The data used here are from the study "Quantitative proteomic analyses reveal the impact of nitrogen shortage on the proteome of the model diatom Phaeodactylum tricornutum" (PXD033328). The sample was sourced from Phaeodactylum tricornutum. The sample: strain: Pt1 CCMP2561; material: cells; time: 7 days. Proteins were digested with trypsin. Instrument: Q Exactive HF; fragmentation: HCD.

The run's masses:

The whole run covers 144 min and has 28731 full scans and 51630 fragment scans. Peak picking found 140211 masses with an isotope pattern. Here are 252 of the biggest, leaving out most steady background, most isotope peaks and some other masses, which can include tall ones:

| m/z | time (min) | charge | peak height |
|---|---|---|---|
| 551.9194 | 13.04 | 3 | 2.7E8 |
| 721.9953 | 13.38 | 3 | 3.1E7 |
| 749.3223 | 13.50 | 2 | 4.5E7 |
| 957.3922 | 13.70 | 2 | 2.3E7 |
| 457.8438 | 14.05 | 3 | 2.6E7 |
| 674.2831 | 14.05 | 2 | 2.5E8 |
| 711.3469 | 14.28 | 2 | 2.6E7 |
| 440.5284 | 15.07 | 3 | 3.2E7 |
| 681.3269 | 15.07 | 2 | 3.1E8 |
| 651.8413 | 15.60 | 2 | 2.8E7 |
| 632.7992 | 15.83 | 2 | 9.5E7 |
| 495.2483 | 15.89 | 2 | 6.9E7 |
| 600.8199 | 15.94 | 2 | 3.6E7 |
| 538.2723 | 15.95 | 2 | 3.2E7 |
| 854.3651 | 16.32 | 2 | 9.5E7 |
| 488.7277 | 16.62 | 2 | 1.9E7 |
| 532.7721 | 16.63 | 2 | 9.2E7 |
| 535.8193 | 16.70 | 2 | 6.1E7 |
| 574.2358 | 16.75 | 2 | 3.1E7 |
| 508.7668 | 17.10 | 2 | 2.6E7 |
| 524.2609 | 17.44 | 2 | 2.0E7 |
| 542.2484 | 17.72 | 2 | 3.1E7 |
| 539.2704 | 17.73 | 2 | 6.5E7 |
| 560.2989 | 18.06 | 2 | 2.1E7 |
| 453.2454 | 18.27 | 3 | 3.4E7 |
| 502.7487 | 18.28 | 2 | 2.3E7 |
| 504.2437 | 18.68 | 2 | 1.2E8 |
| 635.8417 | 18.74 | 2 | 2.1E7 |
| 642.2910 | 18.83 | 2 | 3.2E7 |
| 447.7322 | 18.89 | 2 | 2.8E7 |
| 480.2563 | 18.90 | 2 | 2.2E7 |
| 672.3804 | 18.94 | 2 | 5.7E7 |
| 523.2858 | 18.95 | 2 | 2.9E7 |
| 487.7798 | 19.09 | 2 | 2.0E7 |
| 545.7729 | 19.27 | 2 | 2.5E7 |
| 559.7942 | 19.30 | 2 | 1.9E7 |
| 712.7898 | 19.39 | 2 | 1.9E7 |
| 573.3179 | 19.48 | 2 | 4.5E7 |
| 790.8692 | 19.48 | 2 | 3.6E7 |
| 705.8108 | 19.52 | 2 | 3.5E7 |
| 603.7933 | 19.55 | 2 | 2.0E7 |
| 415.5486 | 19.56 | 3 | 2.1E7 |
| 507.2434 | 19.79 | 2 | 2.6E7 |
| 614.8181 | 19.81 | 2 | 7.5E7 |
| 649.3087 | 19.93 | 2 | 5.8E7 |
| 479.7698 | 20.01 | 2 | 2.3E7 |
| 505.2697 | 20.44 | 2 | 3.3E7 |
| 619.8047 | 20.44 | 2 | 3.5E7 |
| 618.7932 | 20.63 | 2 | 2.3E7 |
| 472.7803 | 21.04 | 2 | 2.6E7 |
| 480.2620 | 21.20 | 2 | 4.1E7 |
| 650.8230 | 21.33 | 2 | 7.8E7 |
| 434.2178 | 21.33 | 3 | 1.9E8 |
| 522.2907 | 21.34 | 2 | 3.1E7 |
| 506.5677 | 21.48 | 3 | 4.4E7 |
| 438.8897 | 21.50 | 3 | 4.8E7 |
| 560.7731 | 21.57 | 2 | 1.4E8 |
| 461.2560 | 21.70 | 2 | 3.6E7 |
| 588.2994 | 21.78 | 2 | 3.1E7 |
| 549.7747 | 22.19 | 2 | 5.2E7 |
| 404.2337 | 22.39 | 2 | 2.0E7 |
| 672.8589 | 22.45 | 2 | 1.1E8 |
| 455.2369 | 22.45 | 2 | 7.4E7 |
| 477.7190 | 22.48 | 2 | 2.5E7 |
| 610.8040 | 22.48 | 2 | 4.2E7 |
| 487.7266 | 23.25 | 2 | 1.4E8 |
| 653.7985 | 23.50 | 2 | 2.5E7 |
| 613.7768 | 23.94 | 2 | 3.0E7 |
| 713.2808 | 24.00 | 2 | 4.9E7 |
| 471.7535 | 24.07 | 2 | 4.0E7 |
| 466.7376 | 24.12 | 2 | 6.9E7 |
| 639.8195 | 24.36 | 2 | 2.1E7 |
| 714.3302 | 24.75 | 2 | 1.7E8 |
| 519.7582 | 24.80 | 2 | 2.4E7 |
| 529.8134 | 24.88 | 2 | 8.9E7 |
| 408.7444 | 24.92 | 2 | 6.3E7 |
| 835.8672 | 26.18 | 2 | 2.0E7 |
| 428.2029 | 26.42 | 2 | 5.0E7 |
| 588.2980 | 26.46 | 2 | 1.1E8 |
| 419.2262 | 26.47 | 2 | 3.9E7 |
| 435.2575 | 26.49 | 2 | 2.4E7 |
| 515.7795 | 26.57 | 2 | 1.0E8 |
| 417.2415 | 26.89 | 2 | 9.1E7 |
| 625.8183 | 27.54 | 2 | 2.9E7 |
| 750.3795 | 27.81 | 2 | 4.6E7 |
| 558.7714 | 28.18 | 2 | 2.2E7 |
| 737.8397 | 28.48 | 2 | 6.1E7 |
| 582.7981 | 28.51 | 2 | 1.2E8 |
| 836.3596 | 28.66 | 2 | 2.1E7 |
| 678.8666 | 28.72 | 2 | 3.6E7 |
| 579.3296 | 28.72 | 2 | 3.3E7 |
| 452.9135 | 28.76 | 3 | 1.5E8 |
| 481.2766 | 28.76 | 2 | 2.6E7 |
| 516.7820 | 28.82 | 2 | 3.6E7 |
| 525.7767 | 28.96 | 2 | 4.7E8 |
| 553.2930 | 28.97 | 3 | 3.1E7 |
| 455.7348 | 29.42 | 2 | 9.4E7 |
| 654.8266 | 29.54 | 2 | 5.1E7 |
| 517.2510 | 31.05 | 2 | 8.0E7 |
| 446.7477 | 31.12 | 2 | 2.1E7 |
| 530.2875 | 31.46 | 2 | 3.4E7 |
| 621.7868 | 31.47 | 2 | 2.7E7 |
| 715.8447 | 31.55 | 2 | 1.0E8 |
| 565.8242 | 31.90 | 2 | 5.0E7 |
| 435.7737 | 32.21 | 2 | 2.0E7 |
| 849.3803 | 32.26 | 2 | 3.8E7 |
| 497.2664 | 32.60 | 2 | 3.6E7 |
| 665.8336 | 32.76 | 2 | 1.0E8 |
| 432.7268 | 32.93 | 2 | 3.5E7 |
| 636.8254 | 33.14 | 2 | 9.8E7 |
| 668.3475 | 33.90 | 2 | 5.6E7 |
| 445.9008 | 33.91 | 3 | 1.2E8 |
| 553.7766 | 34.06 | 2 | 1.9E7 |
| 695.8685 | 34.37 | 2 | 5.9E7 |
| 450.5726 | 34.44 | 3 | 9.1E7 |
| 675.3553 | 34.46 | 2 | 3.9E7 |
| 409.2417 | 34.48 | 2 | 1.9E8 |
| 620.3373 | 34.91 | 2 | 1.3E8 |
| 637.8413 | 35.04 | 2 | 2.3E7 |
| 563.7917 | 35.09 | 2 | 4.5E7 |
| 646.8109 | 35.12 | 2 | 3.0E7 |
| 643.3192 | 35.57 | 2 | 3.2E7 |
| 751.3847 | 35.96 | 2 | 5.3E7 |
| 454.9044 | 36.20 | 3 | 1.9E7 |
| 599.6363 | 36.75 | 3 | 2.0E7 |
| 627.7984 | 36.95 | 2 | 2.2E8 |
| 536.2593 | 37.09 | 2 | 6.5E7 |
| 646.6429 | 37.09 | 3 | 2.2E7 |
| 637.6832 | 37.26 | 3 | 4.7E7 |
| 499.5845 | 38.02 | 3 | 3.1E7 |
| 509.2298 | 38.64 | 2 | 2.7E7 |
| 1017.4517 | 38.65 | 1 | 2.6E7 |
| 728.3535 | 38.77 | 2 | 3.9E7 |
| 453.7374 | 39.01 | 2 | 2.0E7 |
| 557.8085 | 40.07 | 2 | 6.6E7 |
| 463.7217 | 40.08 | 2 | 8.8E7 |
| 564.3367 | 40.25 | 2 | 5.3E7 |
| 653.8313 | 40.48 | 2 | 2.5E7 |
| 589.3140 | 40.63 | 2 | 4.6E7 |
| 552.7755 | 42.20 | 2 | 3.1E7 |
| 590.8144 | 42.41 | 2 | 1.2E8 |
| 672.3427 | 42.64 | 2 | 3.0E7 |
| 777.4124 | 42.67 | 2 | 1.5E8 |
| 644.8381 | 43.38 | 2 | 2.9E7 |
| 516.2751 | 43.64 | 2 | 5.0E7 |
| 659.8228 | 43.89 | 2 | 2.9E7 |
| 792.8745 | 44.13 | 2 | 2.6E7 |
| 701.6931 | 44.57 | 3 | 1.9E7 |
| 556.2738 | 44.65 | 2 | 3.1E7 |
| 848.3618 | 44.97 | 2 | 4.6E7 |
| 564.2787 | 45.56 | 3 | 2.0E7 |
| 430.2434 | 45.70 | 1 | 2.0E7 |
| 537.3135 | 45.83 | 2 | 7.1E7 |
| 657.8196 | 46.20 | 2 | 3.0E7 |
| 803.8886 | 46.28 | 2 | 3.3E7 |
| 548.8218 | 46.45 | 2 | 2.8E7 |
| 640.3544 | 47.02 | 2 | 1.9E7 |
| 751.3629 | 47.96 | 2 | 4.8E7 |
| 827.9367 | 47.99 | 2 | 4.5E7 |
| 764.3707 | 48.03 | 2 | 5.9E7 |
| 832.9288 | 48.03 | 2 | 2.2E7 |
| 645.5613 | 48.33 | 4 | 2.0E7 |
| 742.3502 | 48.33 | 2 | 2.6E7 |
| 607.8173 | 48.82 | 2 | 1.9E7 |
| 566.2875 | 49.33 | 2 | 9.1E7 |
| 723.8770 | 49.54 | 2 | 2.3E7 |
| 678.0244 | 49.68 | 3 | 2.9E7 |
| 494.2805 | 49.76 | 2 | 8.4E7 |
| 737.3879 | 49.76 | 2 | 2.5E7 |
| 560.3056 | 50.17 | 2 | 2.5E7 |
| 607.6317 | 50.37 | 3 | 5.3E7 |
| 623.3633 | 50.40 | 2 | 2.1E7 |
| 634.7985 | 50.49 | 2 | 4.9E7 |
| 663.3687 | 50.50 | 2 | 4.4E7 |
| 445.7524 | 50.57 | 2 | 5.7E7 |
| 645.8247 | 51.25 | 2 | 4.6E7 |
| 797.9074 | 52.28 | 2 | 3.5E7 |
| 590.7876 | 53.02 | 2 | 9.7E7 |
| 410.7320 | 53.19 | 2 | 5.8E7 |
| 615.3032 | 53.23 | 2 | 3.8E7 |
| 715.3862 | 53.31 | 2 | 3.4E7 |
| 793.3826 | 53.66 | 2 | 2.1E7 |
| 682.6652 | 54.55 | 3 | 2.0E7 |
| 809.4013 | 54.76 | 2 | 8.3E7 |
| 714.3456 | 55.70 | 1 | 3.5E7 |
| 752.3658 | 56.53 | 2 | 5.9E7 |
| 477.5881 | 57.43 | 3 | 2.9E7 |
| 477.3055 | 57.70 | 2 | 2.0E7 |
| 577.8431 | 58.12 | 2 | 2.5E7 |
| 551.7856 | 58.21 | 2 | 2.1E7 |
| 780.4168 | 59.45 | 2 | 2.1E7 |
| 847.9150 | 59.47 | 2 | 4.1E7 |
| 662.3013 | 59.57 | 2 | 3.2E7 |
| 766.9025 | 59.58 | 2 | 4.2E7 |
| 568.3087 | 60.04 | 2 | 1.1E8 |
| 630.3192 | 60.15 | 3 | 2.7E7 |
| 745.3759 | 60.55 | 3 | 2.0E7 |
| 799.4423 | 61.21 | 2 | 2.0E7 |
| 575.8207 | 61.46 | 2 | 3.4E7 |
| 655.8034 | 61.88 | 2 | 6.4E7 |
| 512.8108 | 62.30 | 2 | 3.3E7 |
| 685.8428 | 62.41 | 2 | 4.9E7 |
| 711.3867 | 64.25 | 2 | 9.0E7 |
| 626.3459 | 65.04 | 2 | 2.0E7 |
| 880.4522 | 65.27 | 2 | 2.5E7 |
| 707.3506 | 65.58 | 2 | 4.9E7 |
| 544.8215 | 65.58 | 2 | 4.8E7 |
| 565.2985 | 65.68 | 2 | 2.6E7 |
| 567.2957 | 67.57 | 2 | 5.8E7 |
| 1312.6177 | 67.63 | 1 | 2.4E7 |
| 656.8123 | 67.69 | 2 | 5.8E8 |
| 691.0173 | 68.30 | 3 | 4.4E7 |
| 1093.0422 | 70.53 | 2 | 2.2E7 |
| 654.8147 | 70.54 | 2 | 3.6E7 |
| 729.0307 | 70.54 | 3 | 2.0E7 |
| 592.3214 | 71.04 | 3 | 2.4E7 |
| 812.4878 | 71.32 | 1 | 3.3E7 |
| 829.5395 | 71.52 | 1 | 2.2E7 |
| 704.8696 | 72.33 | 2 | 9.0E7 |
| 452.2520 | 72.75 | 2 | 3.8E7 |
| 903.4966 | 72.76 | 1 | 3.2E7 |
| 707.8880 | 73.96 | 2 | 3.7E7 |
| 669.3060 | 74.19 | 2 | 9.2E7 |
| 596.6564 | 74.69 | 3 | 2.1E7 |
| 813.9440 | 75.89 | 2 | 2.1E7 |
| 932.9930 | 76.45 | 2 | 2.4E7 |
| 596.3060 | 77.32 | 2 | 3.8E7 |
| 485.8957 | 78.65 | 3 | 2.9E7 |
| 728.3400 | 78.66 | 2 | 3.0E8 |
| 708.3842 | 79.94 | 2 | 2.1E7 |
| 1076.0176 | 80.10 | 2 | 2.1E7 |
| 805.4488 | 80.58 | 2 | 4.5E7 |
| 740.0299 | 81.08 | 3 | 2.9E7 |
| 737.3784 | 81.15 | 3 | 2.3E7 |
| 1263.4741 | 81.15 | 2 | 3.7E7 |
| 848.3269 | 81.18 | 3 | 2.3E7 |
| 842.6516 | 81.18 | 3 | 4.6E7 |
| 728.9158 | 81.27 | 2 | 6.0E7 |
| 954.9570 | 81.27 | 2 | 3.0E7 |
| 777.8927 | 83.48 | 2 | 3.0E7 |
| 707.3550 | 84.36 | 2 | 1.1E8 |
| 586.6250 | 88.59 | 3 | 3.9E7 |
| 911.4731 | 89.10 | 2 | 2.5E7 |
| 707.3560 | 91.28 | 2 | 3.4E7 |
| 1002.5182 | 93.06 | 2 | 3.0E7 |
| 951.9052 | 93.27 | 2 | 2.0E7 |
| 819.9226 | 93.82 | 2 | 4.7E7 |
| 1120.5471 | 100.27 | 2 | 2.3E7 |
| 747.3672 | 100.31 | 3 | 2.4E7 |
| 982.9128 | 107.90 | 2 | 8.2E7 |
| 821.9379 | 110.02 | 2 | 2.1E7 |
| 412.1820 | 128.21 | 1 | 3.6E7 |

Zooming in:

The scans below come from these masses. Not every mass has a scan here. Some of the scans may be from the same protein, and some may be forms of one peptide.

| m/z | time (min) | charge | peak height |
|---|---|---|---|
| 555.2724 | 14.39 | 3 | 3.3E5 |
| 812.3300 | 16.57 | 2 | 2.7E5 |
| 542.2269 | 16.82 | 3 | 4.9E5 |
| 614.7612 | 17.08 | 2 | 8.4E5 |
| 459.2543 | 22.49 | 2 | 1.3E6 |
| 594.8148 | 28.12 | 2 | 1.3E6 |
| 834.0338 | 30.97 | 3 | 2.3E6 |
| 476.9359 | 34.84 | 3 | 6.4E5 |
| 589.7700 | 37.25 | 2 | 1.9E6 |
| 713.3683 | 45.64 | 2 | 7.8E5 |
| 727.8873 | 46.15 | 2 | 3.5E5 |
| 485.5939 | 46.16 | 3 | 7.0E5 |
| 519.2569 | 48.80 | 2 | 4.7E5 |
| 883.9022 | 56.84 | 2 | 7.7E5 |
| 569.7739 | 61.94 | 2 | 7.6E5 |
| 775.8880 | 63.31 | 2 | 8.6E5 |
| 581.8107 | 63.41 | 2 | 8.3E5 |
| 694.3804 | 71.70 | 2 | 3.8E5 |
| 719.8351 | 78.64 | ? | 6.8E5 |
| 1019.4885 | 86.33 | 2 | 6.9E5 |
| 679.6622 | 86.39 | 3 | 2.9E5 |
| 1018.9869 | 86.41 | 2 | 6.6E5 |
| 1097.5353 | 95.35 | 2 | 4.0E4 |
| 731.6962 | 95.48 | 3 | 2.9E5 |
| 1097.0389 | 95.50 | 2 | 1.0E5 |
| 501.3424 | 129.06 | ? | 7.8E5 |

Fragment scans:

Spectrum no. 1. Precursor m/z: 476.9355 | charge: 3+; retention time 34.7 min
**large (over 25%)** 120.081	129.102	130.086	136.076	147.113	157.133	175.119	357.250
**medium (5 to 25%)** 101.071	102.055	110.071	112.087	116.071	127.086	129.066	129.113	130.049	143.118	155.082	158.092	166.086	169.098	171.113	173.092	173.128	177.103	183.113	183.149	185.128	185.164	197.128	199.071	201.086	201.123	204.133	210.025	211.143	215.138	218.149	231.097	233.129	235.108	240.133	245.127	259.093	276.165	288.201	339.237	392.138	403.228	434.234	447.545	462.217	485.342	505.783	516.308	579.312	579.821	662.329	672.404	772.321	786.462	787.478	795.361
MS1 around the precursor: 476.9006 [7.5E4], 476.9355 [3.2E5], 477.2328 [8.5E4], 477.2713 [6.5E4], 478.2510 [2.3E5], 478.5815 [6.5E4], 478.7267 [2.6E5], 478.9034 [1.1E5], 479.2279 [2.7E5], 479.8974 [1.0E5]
What each peak is: y_1 +K (147.113), y_3 +PI (357.250), y_4 +K (485.342), b_2 +LA (185.128), y_1-H2O (129.102), y_1-NH3 (130.086), y_3-H2O (339.237), a_2 (157.133), immonium E (102.055)
Rank 1: LAEESLSDVKPIK
Confidence: good, 90%
Not ruled out: nothing close
Protein: Uncharacterized protein (PTTT1_LOCUS6989, A0A8J9X1P1)

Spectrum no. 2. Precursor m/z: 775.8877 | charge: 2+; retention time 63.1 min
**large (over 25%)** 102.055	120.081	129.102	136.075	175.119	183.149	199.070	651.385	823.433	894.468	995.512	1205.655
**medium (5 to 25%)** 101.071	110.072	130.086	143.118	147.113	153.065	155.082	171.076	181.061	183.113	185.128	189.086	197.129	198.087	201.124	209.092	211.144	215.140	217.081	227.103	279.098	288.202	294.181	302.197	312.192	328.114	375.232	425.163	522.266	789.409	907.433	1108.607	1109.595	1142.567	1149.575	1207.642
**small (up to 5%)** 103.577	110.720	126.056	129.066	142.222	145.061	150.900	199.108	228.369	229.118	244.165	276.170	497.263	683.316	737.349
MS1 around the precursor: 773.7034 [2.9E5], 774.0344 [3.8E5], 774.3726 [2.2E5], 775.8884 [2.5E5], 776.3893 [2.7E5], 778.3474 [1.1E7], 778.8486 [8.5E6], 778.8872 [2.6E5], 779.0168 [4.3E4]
What each peak is: y_1 +R (175.119), y_3 +LS (375.232), y_5 +YI (651.385), y_7 +GD (823.433), y_8 +A (894.468), y_9 +T (995.512), y_10 +I (1108.607), y_11 +P (1205.655), b_2 +ES (217.081), b_2-H2O (199.070), b_3-H2O (328.114), b_4-H2O (425.163), a_1 (102.055), a_2 (189.086), internal-AG-CO (101.071), internal-AG (129.066), internal-LS-H2O (183.113), internal-PI-CO (183.149), internal-IT-H2O (197.129), internal-EP-CO (199.108), internal-LS (201.124), internal-EP-H2O (209.092), internal-PI (211.144), internal-IT (215.140), internal-EP (227.103), internal-DY (279.098), internal-PIT-H2O (294.181), internal-PIT (312.192), immonium Y (136.075)
Rank 1: ESEPITAGDYILSR
Confidence: firm, 98%
Not ruled out: nothing close
Protein: Uncharacterized protein (PHATRDRAFT_49924, B7GCB8)

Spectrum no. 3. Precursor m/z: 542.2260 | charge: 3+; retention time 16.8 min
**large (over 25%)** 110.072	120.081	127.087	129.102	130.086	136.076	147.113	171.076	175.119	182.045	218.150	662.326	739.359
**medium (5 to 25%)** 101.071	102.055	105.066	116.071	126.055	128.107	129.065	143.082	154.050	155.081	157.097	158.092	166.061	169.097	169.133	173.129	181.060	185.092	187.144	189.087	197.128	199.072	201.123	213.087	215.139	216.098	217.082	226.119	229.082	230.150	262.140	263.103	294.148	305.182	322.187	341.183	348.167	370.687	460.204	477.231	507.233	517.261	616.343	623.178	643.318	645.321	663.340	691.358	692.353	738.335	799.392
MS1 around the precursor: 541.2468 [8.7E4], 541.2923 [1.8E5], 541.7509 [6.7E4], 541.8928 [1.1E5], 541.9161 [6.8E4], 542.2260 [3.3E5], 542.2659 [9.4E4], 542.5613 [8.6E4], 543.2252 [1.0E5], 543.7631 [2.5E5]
What each peak is: y_1 +K (147.113), y_2 +A (218.150), y_3 +S (305.182), y_5 +PD (517.261), b_5 (623.178), y_1-H2O (129.102), y_1-NH3 (130.086), y_2-NH3 (201.123), immonium Q (101.071), immonium E (102.055)
Rank 1: DC(cam)EM(ox)ALQENPDSAK selected as M+1
Confidence: fair, 70%
Not ruled out: another sequence or form (speculative, 30%)
Protein: Uncharacterized protein (PTTT1_LOCUS416, A0A8J9SWS6), if the peptide is right

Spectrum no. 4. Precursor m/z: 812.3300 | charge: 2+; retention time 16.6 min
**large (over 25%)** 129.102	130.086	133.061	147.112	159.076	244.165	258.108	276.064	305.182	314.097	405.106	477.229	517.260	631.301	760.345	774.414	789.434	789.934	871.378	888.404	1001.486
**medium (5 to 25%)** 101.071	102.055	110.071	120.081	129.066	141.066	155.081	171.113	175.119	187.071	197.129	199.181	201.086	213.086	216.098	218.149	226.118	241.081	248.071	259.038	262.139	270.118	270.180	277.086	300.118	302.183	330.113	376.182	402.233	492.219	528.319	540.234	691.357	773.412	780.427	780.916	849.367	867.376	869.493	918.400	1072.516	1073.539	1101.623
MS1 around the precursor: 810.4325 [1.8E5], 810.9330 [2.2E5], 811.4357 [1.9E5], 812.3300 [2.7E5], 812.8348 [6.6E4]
What each peak is: y_1 +K (147.112), y_2 +A (218.149), y_3 +S (305.182), y_5 +PD (517.260), y_6 +N (631.301), y_7 +E (760.345), y_8 +Q (888.404), y_9 +L (1001.486), y_10 +A (1072.516), b_2 +DC(cam) (276.064), b_3 +E (405.106), y_1-H2O (129.102), y_1-NH3 (130.086), y_8-NH3 (871.378), a_2 (248.071), internal-PDS (300.118), immonium Q (101.071), immonium E (102.055)
Rank 1: DC(cam)EM(ox)ALQENPDSAK
Confidence: good, 90%
Not ruled out: nothing close
Protein: Uncharacterized protein (PTTT1_LOCUS416, A0A8J9SWS6)

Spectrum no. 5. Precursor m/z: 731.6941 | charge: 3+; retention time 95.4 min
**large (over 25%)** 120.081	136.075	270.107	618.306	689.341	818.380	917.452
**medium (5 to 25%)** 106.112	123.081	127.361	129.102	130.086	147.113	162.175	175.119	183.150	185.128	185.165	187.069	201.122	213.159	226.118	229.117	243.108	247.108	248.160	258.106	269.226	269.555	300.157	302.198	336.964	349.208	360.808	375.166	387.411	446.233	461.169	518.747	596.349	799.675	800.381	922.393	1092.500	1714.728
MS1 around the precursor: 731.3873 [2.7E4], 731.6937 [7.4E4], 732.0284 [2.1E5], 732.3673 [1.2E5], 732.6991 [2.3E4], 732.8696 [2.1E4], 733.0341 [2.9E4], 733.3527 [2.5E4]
What each peak is: y_1 +K (147.113), y_2 +T (248.160), y_3 +T (349.208), y_6 +PGD (618.306), y_7 +A (689.341), y_8 +E (818.380), y_9 +V (917.452), b_4 (375.166), b_9 (922.393), b_11 +LG (1092.500), y_1-H2O (129.102), y_1-NH3 (130.086), y_8-H2O (800.381), internal-AL (185.128), internal-IV-CO (185.165), internal-DA (187.069), internal-VE-CO (201.122), internal-IV (213.159), internal-APG (226.118), internal-VE (229.117), internal-M(ox)V (247.108), internal-PGD (270.107), immonium F (120.081)
Rank 1: VAGM(ox)VFDDALGAIVEAPGDTTK
Confidence: good, 90%
Not ruled out: nothing close
Protein: PDZ domain-containing protein (PHATRDRAFT_39961, B7GA35)

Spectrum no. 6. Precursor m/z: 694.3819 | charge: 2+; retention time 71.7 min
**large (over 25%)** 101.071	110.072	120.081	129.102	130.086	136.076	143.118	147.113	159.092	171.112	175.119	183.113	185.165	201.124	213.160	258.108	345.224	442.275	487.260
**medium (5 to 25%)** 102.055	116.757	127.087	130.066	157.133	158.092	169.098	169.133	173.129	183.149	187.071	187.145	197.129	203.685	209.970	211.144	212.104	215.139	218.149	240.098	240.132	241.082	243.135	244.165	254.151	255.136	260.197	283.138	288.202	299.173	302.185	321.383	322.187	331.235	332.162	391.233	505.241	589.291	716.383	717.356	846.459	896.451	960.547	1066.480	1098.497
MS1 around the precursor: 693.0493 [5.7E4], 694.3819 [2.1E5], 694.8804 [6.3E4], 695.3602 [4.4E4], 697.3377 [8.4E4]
What each peak is: nothing assigned
Rank 1: unknown

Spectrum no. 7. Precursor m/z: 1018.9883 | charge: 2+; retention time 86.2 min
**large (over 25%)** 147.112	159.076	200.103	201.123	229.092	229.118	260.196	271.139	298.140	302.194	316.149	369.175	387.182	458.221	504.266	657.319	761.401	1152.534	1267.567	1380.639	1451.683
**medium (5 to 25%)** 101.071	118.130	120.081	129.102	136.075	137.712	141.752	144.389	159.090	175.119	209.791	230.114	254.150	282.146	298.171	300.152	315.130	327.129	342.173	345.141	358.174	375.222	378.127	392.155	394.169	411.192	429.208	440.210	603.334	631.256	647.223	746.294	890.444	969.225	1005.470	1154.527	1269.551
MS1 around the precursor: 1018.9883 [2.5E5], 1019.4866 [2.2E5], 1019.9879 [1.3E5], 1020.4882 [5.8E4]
What each peak is: y_1 +K (147.112), y_2 +L (260.196), y_3 +D (375.222), y_4 +E (504.266), y_5 +V (603.334), y_7 +GT (761.401), y_8 +E (890.444), y_9 +D (1005.470), y_10 +F (1152.534), y_11 +D (1267.567), y_12 +I (1380.639), y_13 +A (1451.683), b_2 +DL (229.118), b_3 +S (316.149), b_4 +A (387.182), b_5 +A (458.221), b_7 +QA (657.319), y_1-H2O (129.102), b_3-H2O (298.140), b_4-H2O (369.175), b_5-H2O (440.210), a_2 (201.123), internal-SA (159.076), internal-AQ (200.103), internal-SAA (230.114), internal-AAQ (271.139), internal-AID (300.152), internal-DFD (378.127), immonium Q (101.071), immonium F (120.081)
Rank 1: DLSAAQAIDFDEGTVEDLK
Confidence: firm, 99%
Not ruled out: nothing close
Protein: Uncharacterized protein (PTTT1_LOCUS416, A0A8J9SWS6)

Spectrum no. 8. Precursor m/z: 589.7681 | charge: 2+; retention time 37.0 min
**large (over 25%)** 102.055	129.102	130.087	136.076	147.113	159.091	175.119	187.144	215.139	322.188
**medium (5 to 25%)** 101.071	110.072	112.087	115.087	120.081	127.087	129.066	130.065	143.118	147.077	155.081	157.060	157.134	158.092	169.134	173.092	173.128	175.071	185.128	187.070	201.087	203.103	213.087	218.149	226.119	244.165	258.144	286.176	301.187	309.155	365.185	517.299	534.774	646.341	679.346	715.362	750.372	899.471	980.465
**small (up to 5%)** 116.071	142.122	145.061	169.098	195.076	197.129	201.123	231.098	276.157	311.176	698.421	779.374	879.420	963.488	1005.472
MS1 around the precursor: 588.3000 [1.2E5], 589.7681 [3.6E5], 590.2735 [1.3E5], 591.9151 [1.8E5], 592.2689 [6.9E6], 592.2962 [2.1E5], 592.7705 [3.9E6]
What each peak is: y_1 +K (147.113), y_2 +E (276.157), y_5 +GAL (517.299), y_6 +E (646.341), b_2 +SS (175.071), y_1-H2O (129.102), y_1-NH3 (130.087), y_2-H2O (258.144), b_2-H2O (157.060), a_2 (147.077), immonium E (102.055), immonium W (159.091)
Rank 1: SSGDWEGALEK
Confidence: firm, 99%
Not ruled out: nothing close
Protein: Uncharacterized protein (PTTT1_LOCUS416, A0A8J9SWS6)

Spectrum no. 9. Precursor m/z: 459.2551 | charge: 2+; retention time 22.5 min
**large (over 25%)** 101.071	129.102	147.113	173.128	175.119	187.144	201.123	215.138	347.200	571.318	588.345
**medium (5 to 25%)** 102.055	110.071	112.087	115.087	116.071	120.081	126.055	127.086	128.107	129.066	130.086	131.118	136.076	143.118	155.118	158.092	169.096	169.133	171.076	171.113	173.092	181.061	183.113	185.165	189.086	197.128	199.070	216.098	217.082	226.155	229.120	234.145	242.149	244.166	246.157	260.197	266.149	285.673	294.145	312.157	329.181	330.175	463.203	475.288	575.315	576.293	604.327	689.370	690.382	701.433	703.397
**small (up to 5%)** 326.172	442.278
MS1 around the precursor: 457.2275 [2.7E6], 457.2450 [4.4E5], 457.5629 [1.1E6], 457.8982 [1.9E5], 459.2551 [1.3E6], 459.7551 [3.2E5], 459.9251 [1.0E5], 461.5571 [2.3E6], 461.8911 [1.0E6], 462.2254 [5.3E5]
What each peak is: y_1 +R (175.119), y_2 +A (246.157), y_3 +T (347.200), y_5 +QI (588.345), y_6 +L (701.433), b_2 +ES (217.082), b_5 +LQI (571.318), y_1-NH3 (158.092), y_3-NH3 (330.175), y_4-H2O (442.278), y_5-H2O^2 (285.673), b_2-H2O (199.070), b_3-H2O (312.157), a_1 (102.055), a_2 (189.086), internal-SLQ (329.181), immonium Q (101.071), immonium R-NH3 (112.087)
Rank 1: ESLQITAR
Confidence: firm, 98%
Not ruled out: nothing close
Protein: Uncharacterized protein (PHATRDRAFT_49924, B7GCB8)

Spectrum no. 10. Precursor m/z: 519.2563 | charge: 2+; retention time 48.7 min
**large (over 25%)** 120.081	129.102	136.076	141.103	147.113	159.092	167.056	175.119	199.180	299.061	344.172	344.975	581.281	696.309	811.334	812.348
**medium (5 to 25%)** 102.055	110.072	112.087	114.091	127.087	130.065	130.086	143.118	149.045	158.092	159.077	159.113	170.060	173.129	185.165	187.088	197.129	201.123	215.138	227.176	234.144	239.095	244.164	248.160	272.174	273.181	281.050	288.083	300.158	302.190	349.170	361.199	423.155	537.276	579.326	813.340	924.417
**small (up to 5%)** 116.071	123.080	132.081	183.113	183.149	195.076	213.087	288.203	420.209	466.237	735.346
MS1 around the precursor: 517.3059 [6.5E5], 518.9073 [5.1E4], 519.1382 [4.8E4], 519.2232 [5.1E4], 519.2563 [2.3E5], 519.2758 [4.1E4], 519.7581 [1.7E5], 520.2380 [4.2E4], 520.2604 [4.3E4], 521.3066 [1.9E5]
What each peak is: y_1 +R (175.119), y_2 +W (361.199), y_4 +GY (581.281), y_5 +D (696.309), y_6 +D (811.334), y_7 +I (924.417), b_2 +LI (227.176), y_1-NH3 (158.092), y_2-NH3 (344.172), a_2 (199.180), internal-DDG (288.083), immonium R-NH3 (112.087), immonium Y (136.076), immonium W (159.092)
Rank 1: LIDDGYWR
Confidence: firm, 99%
Not ruled out: nothing close
Protein: Uncharacterized protein (PHATRDRAFT_49924, B7GCB8)

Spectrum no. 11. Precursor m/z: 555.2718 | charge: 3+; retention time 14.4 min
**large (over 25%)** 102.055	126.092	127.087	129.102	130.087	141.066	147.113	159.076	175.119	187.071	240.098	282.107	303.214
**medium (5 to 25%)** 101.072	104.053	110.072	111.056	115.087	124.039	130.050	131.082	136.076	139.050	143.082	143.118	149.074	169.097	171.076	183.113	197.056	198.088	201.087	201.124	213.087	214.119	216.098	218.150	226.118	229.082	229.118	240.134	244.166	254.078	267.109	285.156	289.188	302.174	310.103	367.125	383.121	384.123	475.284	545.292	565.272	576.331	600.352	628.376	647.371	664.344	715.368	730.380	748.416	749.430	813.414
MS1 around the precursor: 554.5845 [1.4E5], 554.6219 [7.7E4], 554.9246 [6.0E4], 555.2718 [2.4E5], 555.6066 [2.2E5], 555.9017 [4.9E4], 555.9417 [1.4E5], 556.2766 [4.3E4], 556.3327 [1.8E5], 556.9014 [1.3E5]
What each peak is: y_1 +K (147.113), y_2 +A (218.150), y_3 +A (289.188), y_5 +SV (475.284), y_6 +T (576.331), y_7 +A (647.371), y_8 +T (748.416), b_2 +GE (187.071), y_1-H2O (129.102), y_1-NH3 (130.087), y_2-NH3 (201.124), y_14-H2O^2 (730.380), a_2 (159.076), immonium E (102.055)
Rank 1: GEEVEDEKTATSVAAK
Confidence: firm, 99%
Not ruled out: nothing close
Protein: proline--tRNA ligase (PTTT1_LOCUS33658, A0A8J9SD22)

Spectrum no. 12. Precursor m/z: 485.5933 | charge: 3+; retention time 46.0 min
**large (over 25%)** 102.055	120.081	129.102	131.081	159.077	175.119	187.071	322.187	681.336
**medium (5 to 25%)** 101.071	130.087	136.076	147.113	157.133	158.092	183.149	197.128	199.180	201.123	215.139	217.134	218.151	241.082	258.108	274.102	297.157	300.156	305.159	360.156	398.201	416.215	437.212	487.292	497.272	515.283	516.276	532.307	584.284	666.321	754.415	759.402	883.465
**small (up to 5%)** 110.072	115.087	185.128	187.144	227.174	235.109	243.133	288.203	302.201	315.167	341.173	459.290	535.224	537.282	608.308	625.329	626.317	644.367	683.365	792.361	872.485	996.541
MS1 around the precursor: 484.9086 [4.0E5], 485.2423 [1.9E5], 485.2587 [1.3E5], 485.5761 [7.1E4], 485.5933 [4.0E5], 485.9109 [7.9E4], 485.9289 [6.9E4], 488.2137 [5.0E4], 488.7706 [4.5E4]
What each peak is: y_1 +K (147.113), y_2 +A (218.151), y_4 +QL (459.290), y_7 +ASH (754.415), y_8 +E (883.465), y_9 +L (996.541), b_2 +SA (159.077), b_3 +D (274.102), y_1-H2O (129.102), y_1-NH3 (130.087), y_2-NH3 (201.123), a_2 (131.081), internal-ADA (258.108), internal-DAL (300.156), immonium Q (101.071), immonium E (102.055), immonium H (110.072)
Rank 1: SADALLEASHQLAK selected as M+1
Confidence: firm, 99%
Not ruled out: nothing close
Protein: Uncharacterized protein (PHATRDRAFT_49924, B7GCB8)

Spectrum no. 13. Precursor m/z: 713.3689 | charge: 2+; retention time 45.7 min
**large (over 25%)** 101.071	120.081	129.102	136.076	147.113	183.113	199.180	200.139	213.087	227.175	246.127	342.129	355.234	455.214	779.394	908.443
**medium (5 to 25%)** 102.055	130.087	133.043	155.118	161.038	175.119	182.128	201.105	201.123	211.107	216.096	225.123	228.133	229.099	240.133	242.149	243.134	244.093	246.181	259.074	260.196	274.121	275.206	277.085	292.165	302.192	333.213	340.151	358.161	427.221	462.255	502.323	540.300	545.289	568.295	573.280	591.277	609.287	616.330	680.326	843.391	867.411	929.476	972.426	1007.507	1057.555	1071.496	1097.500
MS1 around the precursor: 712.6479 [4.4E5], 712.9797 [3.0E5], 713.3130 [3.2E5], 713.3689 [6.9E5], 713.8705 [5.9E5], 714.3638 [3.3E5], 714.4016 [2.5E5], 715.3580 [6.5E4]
What each peak is: y_1 +K (147.113), y_2 +V (246.181), y_3 +S (333.213), y_4 +E (462.255), y_5 +M(ox) (609.287), y_6 +A (680.326), y_7 +Y (843.391), y_8 +E (972.426), y_9 +V (1071.496), b_2 +LL (227.175), b_3 +Q (355.234), y_1-H2O (129.102), y_1-NH3 (130.087), y_5-CH4SO (545.289), y_5-H2O (591.277), y_6-CH4SO (616.330), y_7-CH4SO (779.394), y_9-CH4SO (1007.507), a_2 (199.180), immonium Q (101.071), immonium E (102.055), immonium Y (136.076)
Rank 1: LLQVEYAM(ox)ESVK
Confidence: firm, 99%
Not ruled out: nothing close
Protein: Proteasome subunit alpha type (PHATRDRAFT_27508, B7FZH1)

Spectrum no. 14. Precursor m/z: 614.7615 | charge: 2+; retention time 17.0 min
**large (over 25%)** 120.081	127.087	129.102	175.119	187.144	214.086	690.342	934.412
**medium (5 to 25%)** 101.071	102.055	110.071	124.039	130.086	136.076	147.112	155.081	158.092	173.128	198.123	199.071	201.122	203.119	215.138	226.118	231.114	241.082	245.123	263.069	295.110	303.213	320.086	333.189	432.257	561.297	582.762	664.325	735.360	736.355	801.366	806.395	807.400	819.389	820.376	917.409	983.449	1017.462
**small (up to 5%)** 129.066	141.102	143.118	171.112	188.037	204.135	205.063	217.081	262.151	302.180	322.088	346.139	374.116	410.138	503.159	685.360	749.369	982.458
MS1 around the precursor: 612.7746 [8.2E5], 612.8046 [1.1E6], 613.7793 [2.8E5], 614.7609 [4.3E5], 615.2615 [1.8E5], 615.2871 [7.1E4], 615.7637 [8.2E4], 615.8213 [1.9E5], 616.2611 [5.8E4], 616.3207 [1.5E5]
What each peak is: y_1 +R (175.119), y_2 +S (262.151), y_3 +A (333.189), y_4 +V (432.257), y_5 +E (561.297), y_6 +E (690.342), y_7 +E (819.389), y_8 +D (934.412), b_2 +FM(ox) (295.110), b_3 +D (410.138), y_1-NH3 (158.092), y_2-NH3 (245.123), b_2-CH4SO (231.114), b_3-CH4SO (346.139), precursor-CH4SO^2 (582.762), internal-DEE (374.116), internal-DEEE (503.159), immonium E (102.055), immonium F (120.081)
Rank 1: FM(ox)DEEEVASR
Confidence: firm, 99%
Not ruled out: nothing close
Protein: Uncharacterized protein (PTTT1_LOCUS6989, A0A8J9X1P1)

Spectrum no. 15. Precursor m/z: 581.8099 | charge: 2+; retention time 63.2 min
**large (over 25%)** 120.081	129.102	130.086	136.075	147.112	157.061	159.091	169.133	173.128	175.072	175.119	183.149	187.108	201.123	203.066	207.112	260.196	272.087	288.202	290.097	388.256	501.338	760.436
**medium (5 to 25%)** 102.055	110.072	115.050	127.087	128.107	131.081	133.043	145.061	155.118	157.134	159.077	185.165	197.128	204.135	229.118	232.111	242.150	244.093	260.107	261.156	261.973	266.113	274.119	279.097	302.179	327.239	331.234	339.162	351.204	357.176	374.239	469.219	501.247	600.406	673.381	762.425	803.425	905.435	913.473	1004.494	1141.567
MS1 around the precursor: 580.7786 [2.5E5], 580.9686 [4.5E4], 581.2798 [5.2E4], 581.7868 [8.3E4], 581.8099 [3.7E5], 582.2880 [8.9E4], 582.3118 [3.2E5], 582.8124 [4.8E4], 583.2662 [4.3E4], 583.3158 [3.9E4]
What each peak is: y_1 +K (147.112), y_2 +L (260.196), y_3 +A (331.234), y_4 +G (388.256), y_5 +L (501.338), y_6 +V (600.406), y_7 +C(cam) (760.436), b_2 +SD (203.066), b_3 +S (290.097), y_1-H2O (129.102), y_1-NH3 (130.086), b_3-H2O (272.087), a_2 (175.072), internal-LGA (242.150), immonium C(cam) (133.043)
Rank 1: SDSIC(cam)VLGALK
Confidence: firm, 99%
Not ruled out: nothing close
Protein: Proteasome subunit alpha type (PHATRDRAFT_27508, B7FZH1)

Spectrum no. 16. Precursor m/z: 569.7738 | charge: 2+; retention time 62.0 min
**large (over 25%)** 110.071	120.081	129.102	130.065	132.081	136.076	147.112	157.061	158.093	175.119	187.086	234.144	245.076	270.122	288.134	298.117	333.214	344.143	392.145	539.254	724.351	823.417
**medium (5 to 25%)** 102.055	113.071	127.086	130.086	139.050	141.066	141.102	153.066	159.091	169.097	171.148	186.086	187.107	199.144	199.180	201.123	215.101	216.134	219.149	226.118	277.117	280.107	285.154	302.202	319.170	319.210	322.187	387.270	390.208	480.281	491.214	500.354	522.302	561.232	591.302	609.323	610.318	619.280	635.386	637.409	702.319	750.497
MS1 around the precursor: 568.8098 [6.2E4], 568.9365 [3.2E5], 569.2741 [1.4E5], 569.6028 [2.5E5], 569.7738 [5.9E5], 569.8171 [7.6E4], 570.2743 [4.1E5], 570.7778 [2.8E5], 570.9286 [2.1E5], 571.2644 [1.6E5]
What each peak is: y_1 +K (147.112), y_2 +S (234.144), y_3 +V (333.214), y_4 +F (480.281), y_5 +E (609.323), y_6 +D (724.351), y_7 +V (823.417), y_1-H2O (129.102), y_1-NH3 (130.086), y_2-H2O (216.134), b_2-H2O (298.117), a_1 (102.055), a_2 (288.134), internal-VDE (344.143), internal-DEF (392.145), internal-VDEF (491.214), immonium F (120.081), immonium W (159.091)
Rank 1: EWVDEFVSK
Confidence: firm, 99%
Not ruled out: nothing close
Protein: PDZ domain-containing protein (PHATRDRAFT_39961, B7GA35)

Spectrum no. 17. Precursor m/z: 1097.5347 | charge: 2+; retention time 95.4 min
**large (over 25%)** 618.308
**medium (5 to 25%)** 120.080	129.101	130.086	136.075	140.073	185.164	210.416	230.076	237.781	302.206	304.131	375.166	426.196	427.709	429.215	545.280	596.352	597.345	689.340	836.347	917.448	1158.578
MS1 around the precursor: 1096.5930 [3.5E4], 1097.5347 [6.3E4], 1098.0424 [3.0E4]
What each peak is: y_6 (618.308), y_7 +A (689.340), y_9 +VE (917.448), y_12 +GAI (1158.578), b_4 (375.166), y_1-H2O (129.101), y_1-NH3 (130.086), internal-GM(ox)V (304.131), immonium F (120.080)
Rank 1: VAGM(ox)VFDDALGAIVEAPGDTTK selected as M+1
Confidence: tentative, 60%
Not ruled out: another sequence or form (tentative, 40%)
Protein: PDZ domain-containing protein (PHATRDRAFT_39961, B7GA35), if the peptide is right

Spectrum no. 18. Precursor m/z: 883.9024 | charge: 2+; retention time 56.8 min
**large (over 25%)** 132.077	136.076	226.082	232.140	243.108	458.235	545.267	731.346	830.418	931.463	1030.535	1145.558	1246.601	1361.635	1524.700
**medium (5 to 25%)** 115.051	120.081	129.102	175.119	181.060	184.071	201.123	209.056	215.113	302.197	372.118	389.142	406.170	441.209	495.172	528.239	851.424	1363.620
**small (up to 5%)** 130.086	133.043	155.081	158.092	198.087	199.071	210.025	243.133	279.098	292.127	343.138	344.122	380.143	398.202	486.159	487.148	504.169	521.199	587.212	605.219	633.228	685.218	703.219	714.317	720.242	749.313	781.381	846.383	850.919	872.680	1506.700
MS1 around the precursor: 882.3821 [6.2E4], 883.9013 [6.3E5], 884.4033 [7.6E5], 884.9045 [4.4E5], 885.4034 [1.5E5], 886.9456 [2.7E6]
What each peak is: y_1 +R (175.119), y_2 +G (232.140), y_4 +PE (458.235), y_5 +S (545.267), y_6 +W (731.346), y_7 +V (830.418), y_8 +T (931.463), y_9 +V (1030.535), y_10 +D (1145.558), y_11 +T (1246.601), y_12 +D (1361.635), y_13 +Y (1524.700), b_2 +NQ (243.108), b_3 +Y (406.170), b_4 +D (521.199), y_1-NH3 (158.092), y_4-NH3 (441.209), y_5-NH3 (528.239), y_6-NH3 (714.317), b_2-NH3 (226.082), b_3-NH3 (389.142), b_4-NH3 (504.169), b_5-NH3 (605.219), b_6-NH3 (720.242), a_2 (215.113), internal-VT (201.123), internal-YD (279.098), internal-QY (292.127), internal-YDT (380.143), internal-YDTD (495.172), immonium Y (136.076)
Rank 1: NQYDTDVTVWSPEGR
Confidence: firm, 99%
Not ruled out: nothing close
Protein: Proteasome subunit alpha type (PHATRDRAFT_27508, B7FZH1)

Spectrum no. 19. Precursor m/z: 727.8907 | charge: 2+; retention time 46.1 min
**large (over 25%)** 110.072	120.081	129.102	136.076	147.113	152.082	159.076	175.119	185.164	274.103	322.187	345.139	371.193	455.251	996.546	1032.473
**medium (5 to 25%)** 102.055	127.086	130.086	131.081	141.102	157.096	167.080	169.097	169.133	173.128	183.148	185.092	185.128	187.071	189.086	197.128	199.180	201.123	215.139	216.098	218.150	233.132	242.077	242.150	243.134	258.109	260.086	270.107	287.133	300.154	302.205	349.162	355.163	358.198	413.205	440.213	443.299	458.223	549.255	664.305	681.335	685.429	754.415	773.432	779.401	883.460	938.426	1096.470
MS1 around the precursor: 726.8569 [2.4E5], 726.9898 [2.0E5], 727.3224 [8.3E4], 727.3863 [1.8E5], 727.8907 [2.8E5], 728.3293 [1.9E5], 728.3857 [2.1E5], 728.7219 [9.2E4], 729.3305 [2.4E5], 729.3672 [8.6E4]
What each peak is: y_1 +K (147.113), y_2 +A (218.150), y_7 (754.415), y_8 +E (883.460), y_9 +L (996.546), b_2 +SA (159.076), b_3 +D (274.103), b_4 +A (345.139), b_5 +L (458.223), y_1-H2O (129.102), y_1-NH3 (130.086), y_2-NH3 (201.123), b_5-H2O (440.213), a_2 (131.081), internal-ADA (258.109), internal-DAL (300.154), internal-ADAL (371.193), immonium E (102.055), immonium H (110.072)
Rank 1: SADALLEASHQLAK selected as M+1
Confidence: firm, 99%
Not ruled out: nothing close
Protein: Uncharacterized protein (PHATRDRAFT_49924, B7GCB8)

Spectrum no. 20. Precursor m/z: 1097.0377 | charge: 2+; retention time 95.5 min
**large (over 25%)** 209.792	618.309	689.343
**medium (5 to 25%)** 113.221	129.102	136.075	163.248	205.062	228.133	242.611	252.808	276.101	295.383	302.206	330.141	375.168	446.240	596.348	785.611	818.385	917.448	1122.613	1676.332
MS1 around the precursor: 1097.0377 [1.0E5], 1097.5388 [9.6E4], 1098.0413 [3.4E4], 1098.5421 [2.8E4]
Same neutral mass as scan 5, at another charge and at about the same time. Recurring here: scan 5's b_4, y_6, y_7, y_8 and y_9.
What each peak is: y_6 (618.309), y_7 +A (689.343), y_8 +E (818.385), y_9 +V (917.448), b_3 +VAG (228.133), b_4 +M(ox) (375.168), y_1-H2O (129.102), internal-GM(ox) (205.062), internal-AGM(ox) (276.101)
Rank 1: VAGM(ox)VFDDALGAIVEAPGDTTK
Confidence: good, 90%
Not ruled out: nothing close
Protein: PDZ domain-containing protein (PHATRDRAFT_39961, B7GA35)

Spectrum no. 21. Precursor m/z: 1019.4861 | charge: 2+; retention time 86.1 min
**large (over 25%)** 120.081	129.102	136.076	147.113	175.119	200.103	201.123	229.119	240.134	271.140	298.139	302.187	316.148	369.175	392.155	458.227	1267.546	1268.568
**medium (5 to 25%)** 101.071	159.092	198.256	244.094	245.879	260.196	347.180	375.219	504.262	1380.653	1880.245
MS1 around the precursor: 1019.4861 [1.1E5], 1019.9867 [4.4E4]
What each peak is: y_1 +K (147.113), y_2 +L (260.196), y_3 +D (375.219), y_4 +E (504.262), y_11 (1267.546), y_12 +I (1380.653), b_2 +DL (229.119), b_3 +S (316.148), b_5 +AA (458.227), y_1-H2O (129.102), b_3-H2O (298.139), b_4-H2O (369.175), a_2 (201.123), internal-AQ (200.103), internal-AAQ (271.140), immonium Q (101.071), immonium F (120.081)
Rank 1: DLSAAQAIDFDEGTVEDLK selected as M+1
Confidence: firm, 98%
Not ruled out: nothing close
Protein: Uncharacterized protein (PTTT1_LOCUS416, A0A8J9SWS6)

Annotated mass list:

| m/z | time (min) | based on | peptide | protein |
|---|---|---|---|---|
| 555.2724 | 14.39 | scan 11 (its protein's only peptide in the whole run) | GEEVEDEKTATSVAAK | proline--tRNA ligase (A0A8J9SD22) (rests on one peptide) |
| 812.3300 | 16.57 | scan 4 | DC(cam)EM(ox)ALQENPDSAK | Uncharacterized protein (A0A8J9SWS6) |
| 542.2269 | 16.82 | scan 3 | DC(cam)EM(ox)ALQENPDSAK selected as M+1 (uncertain) | Uncharacterized protein (A0A8J9SWS6), if the peptide is right |
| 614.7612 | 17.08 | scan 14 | FM(ox)DEEEVASR | Uncharacterized protein (A0A8J9X1P1) |
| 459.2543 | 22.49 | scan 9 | ESLQITAR | Uncharacterized protein (B7GCB8) |
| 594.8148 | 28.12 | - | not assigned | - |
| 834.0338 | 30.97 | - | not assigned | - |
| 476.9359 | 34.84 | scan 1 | LAEESLSDVKPIK | Uncharacterized protein (A0A8J9X1P1) |
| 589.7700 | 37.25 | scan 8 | SSGDWEGALEK | Uncharacterized protein (A0A8J9SWS6) |
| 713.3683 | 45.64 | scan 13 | LLQVEYAM(ox)ESVK | Proteasome subunit alpha type (B7FZH1) |
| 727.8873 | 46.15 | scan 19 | SADALLEASHQLAK selected as M+1 | Uncharacterized protein (B7GCB8) |
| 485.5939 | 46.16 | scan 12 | SADALLEASHQLAK selected as M+1 | Uncharacterized protein (B7GCB8) |
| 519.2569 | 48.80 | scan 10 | LIDDGYWR | Uncharacterized protein (B7GCB8) |
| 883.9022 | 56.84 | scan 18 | NQYDTDVTVWSPEGR | Proteasome subunit alpha type (B7FZH1) |
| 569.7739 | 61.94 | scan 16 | EWVDEFVSK | PDZ domain-containing protein (B7GA35) |
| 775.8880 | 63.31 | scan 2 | ESEPITAGDYILSR | Uncharacterized protein (B7GCB8) |
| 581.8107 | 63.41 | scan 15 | SDSIC(cam)VLGALK | Proteasome subunit alpha type (B7FZH1) |
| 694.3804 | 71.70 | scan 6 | not assigned | - |
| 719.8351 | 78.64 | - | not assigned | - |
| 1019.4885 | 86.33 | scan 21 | DLSAAQAIDFDEGTVEDLK selected as M+1 | Uncharacterized protein (A0A8J9SWS6) |
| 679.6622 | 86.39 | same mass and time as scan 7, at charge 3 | DLSAAQAIDFDEGTVEDLK | Uncharacterized protein (A0A8J9SWS6) |
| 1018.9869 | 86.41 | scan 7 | DLSAAQAIDFDEGTVEDLK | Uncharacterized protein (A0A8J9SWS6) |
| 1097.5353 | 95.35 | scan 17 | VAGM(ox)VFDDALGAIVEAPGDTTK selected as M+1 (uncertain) | PDZ domain-containing protein (B7GA35), if the peptide is right |
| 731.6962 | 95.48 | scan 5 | VAGM(ox)VFDDALGAIVEAPGDTTK | PDZ domain-containing protein (B7GA35) |
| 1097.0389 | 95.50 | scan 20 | VAGM(ox)VFDDALGAIVEAPGDTTK | PDZ domain-containing protein (B7GA35) |
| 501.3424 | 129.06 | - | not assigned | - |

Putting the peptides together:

- Scans 1 and 14: 2 peptides of Uncharacterized protein (PTTT1_LOCUS6989, A0A8J9X1P1). These scans cover residues 187-199 and 271-280 of its 391 residues.
- Scans 2, 9, 10, 12 and 19: 4 peptides of Uncharacterized protein (PHATRDRAFT_49924, B7GCB8). These scans cover residues 298-305, 321-334, 384-391 and 491-504 of its 564 residues.
- Scans 4, 7, 8 and 21: 3 peptides of Uncharacterized protein (PTTT1_LOCUS416, A0A8J9SWS6). These scans cover residues 39-49, 83-96 and 117-135 of its 160 residues. Scan 3 may belong here too.
- Scans 5, 16 and 20: 2 peptides of PDZ domain-containing protein (PHATRDRAFT_39961, B7GA35). These scans cover residues 148-169 and 189-197 of its 205 residues. Scan 17 may belong here too.
- Scans 13, 15 and 18: 3 peptides of Proteasome subunit alpha type (PHATRDRAFT_27508, B7FZH1). These scans cover residues 4-30 and 40-50 of its 269 residues.